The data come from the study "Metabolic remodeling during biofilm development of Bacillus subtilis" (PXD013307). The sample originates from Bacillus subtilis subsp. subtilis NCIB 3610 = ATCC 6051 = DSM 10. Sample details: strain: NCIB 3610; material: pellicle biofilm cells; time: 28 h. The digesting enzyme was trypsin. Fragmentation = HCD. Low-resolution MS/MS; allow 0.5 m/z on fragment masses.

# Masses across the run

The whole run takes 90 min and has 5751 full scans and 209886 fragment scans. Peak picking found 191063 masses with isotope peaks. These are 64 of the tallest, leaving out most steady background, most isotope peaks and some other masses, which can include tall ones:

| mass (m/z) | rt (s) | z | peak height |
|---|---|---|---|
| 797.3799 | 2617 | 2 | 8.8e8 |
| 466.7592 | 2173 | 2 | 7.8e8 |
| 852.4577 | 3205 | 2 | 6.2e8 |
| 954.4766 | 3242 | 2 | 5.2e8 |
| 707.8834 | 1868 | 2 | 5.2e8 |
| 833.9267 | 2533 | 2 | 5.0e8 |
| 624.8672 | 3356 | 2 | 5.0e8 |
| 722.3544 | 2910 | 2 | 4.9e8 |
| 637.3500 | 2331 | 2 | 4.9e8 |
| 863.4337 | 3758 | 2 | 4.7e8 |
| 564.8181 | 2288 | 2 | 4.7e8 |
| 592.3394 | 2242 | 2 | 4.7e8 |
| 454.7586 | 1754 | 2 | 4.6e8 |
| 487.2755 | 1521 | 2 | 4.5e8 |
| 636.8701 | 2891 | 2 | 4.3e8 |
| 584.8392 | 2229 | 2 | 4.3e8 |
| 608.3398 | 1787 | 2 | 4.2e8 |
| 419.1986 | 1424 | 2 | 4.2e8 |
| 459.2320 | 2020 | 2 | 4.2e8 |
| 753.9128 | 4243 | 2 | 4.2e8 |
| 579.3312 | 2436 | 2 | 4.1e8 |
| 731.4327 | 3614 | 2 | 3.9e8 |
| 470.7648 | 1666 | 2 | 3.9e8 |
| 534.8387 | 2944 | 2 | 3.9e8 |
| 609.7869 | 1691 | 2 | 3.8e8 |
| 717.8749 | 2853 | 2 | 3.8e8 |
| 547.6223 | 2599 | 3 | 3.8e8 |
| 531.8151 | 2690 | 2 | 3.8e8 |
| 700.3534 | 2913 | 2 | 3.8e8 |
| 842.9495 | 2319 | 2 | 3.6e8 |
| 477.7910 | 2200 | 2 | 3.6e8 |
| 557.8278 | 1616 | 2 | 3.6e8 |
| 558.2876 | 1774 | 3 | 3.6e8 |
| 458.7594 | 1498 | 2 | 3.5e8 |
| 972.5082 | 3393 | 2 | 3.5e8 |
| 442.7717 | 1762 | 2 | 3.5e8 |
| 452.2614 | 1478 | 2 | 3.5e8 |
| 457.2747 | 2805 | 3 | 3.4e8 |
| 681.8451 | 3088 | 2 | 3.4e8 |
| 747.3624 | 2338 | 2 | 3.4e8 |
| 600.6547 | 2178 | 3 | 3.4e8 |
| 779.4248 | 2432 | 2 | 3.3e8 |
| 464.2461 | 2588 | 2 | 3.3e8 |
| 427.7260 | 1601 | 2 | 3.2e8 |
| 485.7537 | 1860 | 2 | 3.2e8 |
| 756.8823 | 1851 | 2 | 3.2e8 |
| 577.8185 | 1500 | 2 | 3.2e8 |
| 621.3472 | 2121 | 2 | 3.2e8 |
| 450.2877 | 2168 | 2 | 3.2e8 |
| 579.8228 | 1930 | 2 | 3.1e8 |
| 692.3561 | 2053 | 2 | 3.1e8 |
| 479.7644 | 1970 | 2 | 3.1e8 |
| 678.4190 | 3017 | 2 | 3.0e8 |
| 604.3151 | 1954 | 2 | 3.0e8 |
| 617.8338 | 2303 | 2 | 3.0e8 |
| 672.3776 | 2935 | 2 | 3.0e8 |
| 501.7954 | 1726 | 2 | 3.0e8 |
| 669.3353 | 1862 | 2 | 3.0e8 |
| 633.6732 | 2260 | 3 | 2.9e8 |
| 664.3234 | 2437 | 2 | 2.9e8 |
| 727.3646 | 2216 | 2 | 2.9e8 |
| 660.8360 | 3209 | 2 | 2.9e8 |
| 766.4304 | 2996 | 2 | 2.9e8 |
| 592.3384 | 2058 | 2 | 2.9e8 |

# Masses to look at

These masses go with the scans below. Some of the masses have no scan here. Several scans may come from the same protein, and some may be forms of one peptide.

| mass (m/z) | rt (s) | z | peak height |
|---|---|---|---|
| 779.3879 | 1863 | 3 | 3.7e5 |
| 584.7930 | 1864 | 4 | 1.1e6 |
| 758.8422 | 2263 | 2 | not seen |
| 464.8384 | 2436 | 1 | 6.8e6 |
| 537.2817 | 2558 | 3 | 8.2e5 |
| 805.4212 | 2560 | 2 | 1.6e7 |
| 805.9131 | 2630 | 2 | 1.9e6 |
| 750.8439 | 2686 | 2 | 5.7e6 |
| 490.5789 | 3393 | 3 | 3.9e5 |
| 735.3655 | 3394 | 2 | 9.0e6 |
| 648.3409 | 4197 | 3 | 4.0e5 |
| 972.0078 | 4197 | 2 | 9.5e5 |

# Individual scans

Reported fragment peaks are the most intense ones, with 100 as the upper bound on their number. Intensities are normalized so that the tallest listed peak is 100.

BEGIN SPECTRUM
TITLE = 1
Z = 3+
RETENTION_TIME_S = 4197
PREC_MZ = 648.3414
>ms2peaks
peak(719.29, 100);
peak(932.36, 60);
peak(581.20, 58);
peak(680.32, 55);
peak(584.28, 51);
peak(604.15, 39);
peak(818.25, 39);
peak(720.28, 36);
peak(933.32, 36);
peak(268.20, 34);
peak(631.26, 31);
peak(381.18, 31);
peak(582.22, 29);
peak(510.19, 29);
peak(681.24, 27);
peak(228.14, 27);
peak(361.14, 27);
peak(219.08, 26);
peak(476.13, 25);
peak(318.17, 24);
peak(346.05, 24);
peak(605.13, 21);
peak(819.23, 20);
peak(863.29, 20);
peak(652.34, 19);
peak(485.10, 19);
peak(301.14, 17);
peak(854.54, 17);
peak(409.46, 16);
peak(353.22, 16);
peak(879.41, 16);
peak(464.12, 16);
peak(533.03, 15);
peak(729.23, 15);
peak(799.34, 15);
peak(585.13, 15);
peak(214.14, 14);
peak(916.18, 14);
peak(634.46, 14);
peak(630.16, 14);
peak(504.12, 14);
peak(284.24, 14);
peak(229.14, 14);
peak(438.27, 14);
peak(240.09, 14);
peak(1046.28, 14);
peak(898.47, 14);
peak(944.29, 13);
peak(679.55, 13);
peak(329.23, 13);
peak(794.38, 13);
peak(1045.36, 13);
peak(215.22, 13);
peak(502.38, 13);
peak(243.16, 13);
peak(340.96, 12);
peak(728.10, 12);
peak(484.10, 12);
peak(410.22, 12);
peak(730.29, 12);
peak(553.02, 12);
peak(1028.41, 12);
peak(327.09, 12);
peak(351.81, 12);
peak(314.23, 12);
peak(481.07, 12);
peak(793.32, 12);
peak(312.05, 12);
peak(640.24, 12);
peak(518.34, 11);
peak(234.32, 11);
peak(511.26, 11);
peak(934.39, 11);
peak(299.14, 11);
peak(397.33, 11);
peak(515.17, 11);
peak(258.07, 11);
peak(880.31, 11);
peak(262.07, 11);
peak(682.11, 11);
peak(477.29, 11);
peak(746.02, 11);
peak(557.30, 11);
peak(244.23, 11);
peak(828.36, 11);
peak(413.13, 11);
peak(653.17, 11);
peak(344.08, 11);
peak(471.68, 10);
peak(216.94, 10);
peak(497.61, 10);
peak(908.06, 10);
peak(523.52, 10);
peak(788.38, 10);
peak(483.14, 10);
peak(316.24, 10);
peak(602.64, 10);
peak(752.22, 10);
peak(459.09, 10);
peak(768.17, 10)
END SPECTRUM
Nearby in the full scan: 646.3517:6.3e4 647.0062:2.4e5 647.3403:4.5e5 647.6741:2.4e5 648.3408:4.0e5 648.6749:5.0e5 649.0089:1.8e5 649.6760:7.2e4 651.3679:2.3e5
Potential peptides: {"AFPGLLEAVLNVDQDRW": "99%"}
From: Uncharacterized HTH-type transcriptional regulator YczG (yczG, O31480)
Assignments: 219.08 b2, 344.08 y2-17, 361.14 y2, 476.13 y3, 477.29 y3+i, 581.20 b6-18, 582.22 b6-18+i, 604.15 y4, 719.29 y5, 720.28 y5+i, 799.34 b8, 818.25 y6, 819.23 y6+i, 898.47 b9, 932.36 y7, 933.32 y7+i, 1045.36 y8

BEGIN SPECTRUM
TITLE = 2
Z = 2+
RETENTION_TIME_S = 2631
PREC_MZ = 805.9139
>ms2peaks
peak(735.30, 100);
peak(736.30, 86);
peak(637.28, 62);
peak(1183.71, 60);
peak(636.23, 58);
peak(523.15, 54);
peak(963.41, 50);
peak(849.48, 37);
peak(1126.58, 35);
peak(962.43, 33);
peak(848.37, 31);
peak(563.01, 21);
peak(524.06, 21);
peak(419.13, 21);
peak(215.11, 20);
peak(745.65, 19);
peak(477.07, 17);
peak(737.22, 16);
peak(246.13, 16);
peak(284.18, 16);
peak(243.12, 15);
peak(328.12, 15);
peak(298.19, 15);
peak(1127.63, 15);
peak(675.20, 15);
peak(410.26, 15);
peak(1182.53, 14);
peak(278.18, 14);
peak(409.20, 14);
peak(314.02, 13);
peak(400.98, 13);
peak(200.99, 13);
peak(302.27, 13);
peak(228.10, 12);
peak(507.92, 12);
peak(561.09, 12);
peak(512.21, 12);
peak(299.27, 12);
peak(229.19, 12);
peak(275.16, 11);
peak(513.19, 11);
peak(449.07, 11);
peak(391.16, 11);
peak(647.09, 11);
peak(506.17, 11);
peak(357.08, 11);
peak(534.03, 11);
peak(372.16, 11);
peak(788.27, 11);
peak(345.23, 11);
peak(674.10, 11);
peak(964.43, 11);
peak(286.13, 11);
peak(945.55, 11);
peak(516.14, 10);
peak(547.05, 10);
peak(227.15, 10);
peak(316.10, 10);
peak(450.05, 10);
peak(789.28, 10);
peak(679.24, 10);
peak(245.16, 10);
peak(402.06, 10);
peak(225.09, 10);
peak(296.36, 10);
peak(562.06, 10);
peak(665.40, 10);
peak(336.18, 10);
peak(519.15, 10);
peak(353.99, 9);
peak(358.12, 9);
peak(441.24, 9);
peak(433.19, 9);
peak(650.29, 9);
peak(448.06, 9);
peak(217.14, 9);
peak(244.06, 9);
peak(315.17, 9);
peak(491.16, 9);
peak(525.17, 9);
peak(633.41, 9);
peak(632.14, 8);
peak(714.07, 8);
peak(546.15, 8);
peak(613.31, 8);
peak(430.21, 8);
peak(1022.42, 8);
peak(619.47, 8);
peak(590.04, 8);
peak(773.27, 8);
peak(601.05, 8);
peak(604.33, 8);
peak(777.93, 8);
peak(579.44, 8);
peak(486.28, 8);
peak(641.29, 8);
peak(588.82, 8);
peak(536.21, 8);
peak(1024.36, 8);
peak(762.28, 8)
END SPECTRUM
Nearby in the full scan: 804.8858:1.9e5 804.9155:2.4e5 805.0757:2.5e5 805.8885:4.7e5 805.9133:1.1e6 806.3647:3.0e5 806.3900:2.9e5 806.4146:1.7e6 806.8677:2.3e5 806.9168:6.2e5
Potential peptides: {"LAEN[Deamidated]GYNIVINYAR": "35%", "LAENGYNIVIN[Deamidated]YAR": "30%", "LAENGYN[Deamidated]IVINYAR": "25%"}
The doubt is over which residue is modified.
From: Enoyl-[acyl-carrier-protein] reductase [NADPH] FabL (fabL, P71079)
Assignments, taking the likeliest candidate: 246.13 y2, 286.13 a3, 314.02 b3, 391.16 y3-18, 409.20 y3, 486.28 b5, 506.17 y4-17, 523.15 y4, 524.06 y4+i, 632.14 b6-17, 636.23 y5, 735.30 y6, 848.37 y7, 962.43 y8, 1182.53 y10

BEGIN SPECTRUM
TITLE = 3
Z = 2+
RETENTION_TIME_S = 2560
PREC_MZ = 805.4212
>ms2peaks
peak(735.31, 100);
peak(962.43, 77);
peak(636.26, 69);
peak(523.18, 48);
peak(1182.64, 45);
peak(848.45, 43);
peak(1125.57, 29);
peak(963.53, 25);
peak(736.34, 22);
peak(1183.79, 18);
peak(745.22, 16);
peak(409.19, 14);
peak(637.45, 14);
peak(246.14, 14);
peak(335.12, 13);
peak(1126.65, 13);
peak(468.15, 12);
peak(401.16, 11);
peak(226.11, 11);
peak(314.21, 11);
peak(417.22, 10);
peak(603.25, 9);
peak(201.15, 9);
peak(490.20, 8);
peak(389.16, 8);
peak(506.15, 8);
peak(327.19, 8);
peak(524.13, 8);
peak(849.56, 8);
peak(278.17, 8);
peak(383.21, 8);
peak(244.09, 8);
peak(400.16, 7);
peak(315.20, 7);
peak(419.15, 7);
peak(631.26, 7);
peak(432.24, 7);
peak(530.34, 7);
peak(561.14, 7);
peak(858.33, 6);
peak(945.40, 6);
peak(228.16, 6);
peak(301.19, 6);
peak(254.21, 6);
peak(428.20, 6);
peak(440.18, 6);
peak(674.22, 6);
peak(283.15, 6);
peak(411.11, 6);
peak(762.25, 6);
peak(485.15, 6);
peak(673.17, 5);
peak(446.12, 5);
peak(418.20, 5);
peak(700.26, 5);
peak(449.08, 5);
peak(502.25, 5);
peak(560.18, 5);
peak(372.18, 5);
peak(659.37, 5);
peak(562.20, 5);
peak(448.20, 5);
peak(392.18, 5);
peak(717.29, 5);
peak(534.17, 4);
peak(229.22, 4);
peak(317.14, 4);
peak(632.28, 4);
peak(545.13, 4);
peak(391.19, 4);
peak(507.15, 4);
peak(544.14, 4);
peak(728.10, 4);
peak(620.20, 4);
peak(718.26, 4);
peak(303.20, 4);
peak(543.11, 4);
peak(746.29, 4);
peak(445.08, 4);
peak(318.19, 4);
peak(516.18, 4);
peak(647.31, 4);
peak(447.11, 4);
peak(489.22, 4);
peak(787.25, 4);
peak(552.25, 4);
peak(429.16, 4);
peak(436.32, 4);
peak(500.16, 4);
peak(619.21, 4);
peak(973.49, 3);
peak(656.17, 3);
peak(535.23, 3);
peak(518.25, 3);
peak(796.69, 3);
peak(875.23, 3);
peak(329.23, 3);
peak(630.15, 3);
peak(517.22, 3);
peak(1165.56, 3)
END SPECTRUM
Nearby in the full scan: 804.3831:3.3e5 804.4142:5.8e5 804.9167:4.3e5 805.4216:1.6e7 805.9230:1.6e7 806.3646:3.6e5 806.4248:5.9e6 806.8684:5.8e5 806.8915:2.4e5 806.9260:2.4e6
Potential peptides: {"LAENGYNIVINYAR": "99%"}
From: Enoyl-[acyl-carrier-protein] reductase [NADPH] FabL (fabL, P71079)
Assignments: 246.14 y2, 314.21 b3, 391.19 y3-18, 392.18 y3-17, 400.16 a4, 409.19 y3, 411.11 b4-17, 428.20 b4, 468.15 b5-17, 485.15 b5, 506.15 y4-17, 523.18 y4, 524.13 y4+i, 620.20 a6, 630.15 b6-18, 631.26 b6-17, 636.26 y5, 637.45 y5+i, 735.31 y6, 736.34 y6+i, 745.22 b7-17, 746.29 b7-17+i, 762.25 b7, 848.45 y7, 849.56 y7+i, 858.33 b8-17, 962.43 y8, 963.53 y8+i, 1125.57 y9, 1126.65 y9+i, 1165.56 y10-17, 1182.64 y10, 1183.79 y10+i

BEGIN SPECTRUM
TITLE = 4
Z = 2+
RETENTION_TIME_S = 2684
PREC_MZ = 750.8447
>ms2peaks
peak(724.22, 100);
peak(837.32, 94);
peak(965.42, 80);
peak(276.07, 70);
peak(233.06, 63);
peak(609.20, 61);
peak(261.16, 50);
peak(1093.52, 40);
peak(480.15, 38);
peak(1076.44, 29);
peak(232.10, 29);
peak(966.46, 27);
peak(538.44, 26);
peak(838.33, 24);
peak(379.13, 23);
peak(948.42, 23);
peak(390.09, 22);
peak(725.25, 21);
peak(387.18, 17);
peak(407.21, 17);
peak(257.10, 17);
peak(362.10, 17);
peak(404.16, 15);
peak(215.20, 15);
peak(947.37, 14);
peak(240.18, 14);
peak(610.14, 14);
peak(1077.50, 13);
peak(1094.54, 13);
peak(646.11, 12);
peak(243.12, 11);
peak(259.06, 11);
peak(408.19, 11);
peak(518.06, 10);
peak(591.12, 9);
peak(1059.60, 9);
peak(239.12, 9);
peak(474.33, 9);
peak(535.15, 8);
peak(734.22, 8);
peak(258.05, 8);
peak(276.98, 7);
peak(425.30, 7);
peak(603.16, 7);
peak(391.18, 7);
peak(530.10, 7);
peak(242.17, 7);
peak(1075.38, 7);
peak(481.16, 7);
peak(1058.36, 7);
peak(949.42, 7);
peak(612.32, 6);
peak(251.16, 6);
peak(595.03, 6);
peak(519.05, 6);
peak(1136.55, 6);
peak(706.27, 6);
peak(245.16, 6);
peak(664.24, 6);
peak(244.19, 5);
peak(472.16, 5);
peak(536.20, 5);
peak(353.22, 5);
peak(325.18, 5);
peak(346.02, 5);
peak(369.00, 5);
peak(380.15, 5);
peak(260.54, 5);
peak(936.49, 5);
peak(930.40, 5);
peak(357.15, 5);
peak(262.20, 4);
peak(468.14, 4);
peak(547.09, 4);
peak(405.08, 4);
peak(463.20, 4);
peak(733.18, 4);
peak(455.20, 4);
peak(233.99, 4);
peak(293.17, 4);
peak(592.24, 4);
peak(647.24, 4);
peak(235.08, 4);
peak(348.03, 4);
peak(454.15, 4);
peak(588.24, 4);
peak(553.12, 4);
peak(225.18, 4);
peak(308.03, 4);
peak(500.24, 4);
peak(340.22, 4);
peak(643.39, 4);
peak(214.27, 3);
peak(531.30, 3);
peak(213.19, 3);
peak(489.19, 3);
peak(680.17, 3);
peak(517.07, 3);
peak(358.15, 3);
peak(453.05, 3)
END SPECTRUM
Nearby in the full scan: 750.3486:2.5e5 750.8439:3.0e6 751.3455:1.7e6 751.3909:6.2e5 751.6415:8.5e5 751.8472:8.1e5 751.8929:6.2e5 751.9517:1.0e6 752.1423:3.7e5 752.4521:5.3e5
Potential peptides: {"EMFQQIDETFGR": "99%"}
From: Enoyl-[acyl-carrier-protein] reductase [NADPH] FabL (fabL, P71079)
Assignments: 232.10 y2, 233.06 a2, 243.12 b2-18, 261.16 b2, 362.10 y3-17, 379.13 y3, 390.09 b3-18, 391.18 b3-18+i, 463.20 y4-17, 474.33 y8-18^2, 480.15 y4, 481.16 y4+i, 518.06 b4-18, 609.20 y5, 610.14 y5+i, 646.11 b5-18, 664.24 b5, 706.27 y6-18, 724.22 y6, 725.25 y6+i, 837.32 y7, 838.33 y7+i, 947.37 y8-18, 948.42 y8-17, 949.42 y8-17+i, 965.42 y8, 966.46 y8+i, 1075.38 y9-18, 1076.44 y9-17, 1077.50 y9-17+i, 1093.52 y9, 1094.54 y9+i

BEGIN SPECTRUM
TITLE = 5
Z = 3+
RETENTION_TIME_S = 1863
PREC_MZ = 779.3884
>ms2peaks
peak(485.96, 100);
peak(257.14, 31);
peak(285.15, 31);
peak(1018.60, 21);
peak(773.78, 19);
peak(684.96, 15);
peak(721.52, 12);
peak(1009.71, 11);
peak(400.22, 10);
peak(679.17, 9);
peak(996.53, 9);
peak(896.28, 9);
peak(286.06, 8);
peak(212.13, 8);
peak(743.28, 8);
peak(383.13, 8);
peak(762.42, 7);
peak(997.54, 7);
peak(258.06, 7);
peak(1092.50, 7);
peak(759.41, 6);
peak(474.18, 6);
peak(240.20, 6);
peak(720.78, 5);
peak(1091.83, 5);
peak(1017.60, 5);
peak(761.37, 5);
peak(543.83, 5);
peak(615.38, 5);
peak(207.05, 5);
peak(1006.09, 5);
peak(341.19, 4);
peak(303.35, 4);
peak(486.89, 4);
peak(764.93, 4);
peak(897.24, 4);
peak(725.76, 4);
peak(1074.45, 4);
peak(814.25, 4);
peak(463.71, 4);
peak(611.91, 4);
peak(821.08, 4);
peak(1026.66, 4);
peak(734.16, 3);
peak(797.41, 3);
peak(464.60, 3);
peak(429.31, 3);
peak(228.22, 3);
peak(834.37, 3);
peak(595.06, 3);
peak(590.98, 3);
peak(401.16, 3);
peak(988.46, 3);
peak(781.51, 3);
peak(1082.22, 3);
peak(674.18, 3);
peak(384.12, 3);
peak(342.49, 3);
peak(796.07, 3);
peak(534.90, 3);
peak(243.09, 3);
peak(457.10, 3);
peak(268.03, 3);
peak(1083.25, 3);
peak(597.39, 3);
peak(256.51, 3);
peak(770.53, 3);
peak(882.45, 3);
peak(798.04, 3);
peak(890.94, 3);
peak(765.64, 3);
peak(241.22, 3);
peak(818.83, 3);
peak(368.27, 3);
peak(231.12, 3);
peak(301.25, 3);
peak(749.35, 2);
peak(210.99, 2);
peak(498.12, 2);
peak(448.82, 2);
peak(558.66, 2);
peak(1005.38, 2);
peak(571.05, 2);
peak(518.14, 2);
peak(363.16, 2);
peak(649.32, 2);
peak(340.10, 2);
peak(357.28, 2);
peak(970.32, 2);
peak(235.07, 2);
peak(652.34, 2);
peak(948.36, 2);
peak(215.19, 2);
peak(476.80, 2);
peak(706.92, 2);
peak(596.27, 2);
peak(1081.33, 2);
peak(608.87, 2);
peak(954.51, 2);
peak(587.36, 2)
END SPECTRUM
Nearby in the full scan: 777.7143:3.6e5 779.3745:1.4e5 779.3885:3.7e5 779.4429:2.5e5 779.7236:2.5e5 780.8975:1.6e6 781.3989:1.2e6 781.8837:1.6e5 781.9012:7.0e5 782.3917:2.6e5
Potential peptides: {"HFPNREDLLEDARQNTPAGR": "99%"}
From: Enoyl-[acyl-carrier-protein] reductase [NADPH] FabL (fabL, P71079)
Assignments: 257.14 a2, 285.15 b2, 400.22 y4, 401.16 y4+i, 485.96 y9^2, 615.38 y6, 652.34 b5, 684.96 y18^3, 743.28 y7, 773.78 prec-18^3, 781.51 b6, 896.28 b7, 897.24 b7+i, 1009.71 b8

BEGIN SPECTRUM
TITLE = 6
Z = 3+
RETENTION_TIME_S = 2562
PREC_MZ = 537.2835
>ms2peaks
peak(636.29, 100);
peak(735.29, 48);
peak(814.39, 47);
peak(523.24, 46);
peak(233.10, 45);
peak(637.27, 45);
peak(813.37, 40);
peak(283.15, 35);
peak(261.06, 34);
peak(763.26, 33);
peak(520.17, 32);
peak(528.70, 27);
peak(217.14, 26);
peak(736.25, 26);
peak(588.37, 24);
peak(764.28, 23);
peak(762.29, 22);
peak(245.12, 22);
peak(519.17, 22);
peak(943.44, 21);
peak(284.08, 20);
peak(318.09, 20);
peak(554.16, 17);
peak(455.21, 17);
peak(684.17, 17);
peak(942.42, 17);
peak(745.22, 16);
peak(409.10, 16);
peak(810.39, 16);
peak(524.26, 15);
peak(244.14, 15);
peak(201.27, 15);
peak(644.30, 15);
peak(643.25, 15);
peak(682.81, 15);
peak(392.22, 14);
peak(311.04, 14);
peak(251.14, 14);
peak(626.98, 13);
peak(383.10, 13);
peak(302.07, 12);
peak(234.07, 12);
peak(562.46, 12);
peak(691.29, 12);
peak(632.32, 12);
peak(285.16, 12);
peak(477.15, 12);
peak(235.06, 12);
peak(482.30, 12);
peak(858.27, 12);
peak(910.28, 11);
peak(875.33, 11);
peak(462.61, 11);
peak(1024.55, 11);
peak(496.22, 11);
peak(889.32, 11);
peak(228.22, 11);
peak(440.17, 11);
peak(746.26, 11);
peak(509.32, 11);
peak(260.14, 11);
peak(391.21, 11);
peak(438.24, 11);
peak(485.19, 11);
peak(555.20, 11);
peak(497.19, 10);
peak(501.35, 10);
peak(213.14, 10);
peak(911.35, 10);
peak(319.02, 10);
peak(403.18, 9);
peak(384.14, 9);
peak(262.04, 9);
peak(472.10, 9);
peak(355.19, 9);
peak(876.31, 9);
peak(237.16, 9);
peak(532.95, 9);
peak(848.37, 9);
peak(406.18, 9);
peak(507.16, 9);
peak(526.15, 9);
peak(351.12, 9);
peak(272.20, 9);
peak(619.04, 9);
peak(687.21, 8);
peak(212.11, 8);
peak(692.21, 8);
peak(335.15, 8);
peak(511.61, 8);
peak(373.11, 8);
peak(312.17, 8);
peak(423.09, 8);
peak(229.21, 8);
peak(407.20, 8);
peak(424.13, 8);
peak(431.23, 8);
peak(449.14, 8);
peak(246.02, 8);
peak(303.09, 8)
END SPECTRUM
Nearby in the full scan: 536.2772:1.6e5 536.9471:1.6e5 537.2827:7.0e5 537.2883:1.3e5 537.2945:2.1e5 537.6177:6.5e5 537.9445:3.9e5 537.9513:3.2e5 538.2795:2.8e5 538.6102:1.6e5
The same neutral mass as scan 3, in a different charge state and at about the same time. Recurring here: that scan's b5, b7, y3, y4, y5, y6 and y7.
Potential peptides: {"LAENGYNIVINYAR": "99%"}
From: Enoyl-[acyl-carrier-protein] reductase [NADPH] FabL (fabL, P71079)
Assignments: 409.10 y3, 438.24 b8^2, 485.19 b5, 523.24 y4, 524.26 y4+i, 636.29 y5, 637.27 y5+i, 682.81 b12^2, 735.29 y6, 736.25 y6+i, 762.29 b7, 848.37 y7, 875.33 b8

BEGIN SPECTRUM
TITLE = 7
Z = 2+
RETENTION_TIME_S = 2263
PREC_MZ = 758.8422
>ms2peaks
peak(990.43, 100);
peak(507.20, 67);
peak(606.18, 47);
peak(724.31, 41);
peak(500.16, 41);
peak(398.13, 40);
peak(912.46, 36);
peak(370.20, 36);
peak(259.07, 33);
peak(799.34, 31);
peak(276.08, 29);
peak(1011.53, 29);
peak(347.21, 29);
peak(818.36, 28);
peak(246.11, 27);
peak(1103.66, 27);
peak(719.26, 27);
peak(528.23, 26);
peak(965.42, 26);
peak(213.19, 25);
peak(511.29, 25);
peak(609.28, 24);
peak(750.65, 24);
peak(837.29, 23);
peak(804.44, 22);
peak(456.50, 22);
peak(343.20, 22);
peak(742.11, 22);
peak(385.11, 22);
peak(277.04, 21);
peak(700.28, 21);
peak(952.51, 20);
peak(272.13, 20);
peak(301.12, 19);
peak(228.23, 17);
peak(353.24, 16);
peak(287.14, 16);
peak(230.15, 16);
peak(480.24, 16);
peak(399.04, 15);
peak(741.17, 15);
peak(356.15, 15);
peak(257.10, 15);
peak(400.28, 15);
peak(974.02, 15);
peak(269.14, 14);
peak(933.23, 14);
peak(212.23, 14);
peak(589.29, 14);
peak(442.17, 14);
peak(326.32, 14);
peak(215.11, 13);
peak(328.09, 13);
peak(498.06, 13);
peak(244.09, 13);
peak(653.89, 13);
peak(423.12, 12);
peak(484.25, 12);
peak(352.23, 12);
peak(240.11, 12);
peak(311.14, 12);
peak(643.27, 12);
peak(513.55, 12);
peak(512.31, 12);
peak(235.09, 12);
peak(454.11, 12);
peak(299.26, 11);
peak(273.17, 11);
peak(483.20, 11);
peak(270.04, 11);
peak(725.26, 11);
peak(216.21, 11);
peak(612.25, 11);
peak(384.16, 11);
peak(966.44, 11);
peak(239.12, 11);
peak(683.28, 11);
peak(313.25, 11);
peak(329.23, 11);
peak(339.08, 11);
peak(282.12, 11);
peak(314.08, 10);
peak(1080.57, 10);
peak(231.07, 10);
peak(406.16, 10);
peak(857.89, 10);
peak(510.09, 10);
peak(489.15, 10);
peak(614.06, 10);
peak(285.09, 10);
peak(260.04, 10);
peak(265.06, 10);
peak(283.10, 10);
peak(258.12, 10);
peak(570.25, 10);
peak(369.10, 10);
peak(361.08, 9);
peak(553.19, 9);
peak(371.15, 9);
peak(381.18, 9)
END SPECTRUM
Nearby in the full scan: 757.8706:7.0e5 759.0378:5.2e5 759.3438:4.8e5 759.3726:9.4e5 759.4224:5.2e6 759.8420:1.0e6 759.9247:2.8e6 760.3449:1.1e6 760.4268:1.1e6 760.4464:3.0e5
Relative to scan 4, this peptide measures about 16.00 Da heavier. Shared peaks include scan 4's y4, y5, y6, y7 and y8.
Potential peptides: {"EM[Oxidation]FQQIDETFGR": "90%"}
From: Enoyl-[acyl-carrier-protein] reductase [NADPH] FabL (fabL, P71079)
Assignments: 259.07 b2-18, 406.16 b3-18, 480.24 y4, 609.28 y5, 724.31 y6, 725.26 y6+i, 837.29 y7, 965.42 y8, 966.44 y8+i

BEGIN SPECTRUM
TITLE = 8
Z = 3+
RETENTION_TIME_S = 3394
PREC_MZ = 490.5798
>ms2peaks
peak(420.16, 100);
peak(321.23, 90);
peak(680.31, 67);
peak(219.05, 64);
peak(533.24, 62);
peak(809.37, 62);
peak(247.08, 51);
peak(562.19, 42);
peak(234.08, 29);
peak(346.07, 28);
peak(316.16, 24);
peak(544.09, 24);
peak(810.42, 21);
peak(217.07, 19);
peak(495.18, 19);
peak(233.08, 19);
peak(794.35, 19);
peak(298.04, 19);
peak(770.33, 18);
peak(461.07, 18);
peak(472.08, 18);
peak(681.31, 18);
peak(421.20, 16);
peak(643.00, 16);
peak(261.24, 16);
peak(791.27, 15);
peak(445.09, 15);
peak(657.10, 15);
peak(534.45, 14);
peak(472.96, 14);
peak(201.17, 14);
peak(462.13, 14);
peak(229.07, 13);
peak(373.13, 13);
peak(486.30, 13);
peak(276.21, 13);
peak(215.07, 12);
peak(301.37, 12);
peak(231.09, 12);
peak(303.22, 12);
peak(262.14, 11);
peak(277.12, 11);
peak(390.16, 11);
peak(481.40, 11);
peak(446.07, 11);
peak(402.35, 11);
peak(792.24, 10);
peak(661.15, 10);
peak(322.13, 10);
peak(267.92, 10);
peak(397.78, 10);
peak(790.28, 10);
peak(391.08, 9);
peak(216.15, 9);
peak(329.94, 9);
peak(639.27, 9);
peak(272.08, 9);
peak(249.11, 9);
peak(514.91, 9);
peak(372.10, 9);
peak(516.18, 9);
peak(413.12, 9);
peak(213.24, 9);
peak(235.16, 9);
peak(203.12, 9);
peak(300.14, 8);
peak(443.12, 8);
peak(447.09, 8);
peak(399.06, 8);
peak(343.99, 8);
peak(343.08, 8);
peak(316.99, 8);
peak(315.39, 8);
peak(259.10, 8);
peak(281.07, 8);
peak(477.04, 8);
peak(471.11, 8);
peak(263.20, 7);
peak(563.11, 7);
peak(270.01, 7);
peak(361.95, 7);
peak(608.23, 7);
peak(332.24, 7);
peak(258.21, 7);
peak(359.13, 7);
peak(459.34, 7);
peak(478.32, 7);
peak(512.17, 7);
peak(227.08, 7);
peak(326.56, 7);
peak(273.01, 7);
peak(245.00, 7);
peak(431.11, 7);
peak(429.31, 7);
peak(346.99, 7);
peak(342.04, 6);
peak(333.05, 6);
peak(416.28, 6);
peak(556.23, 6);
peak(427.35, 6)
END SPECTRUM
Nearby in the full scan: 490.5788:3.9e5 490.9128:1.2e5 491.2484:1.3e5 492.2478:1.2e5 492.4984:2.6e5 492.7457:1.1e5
Potential peptides: {"DMVDTVEFLVSSK": "99%"}
From: Enoyl-[acyl-carrier-protein] reductase [NADPH] FabL (fabL, P71079)
Assignments: 217.07 y2-17, 219.05 a2, 234.08 y2, 247.08 b2, 321.23 y3, 346.07 b3, 420.16 y4, 421.20 y4+i, 443.12 b4-18, 461.07 b4, 533.24 y5, 562.19 b5, 563.11 b5+i, 661.15 b6, 680.31 y6, 681.31 y6+i, 790.28 b7, 809.37 y7, 810.42 y7+i

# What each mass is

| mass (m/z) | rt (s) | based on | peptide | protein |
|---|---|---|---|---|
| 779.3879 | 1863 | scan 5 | HFPNREDLLEDARQNTPAGR | fabL |
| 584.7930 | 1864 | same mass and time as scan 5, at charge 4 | HFPNREDLLEDARQNTPAGR | fabL |
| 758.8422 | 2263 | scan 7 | EM[Oxidation]FQQIDETFGR | fabL |
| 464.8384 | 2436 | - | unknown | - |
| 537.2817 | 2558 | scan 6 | LAENGYNIVINYAR | fabL |
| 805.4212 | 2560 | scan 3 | LAENGYNIVINYAR | fabL |
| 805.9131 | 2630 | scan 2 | LAEN[Deamidated]GYNIVINYAR (site uncertain) | fabL |
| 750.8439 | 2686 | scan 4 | EMFQQIDETFGR | fabL |
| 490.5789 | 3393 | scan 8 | DMVDTVEFLVSSK | fabL |
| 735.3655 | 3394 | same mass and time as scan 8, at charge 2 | DMVDTVEFLVSSK | fabL |
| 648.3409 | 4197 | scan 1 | AFPGLLEAVLNVDQDRW | yczG |
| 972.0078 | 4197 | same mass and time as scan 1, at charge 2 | AFPGLLEAVLNVDQDRW | yczG |

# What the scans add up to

- Scans 2, 3, 4, 5, 6, 7 and 8: 4 peptides of Enoyl-[acyl-carrier-protein] reductase [NADPH] FabL (fabL, P71079). These scans cover residues 24-37, 71-82, 194-213 and 219-231 of its 250 residues.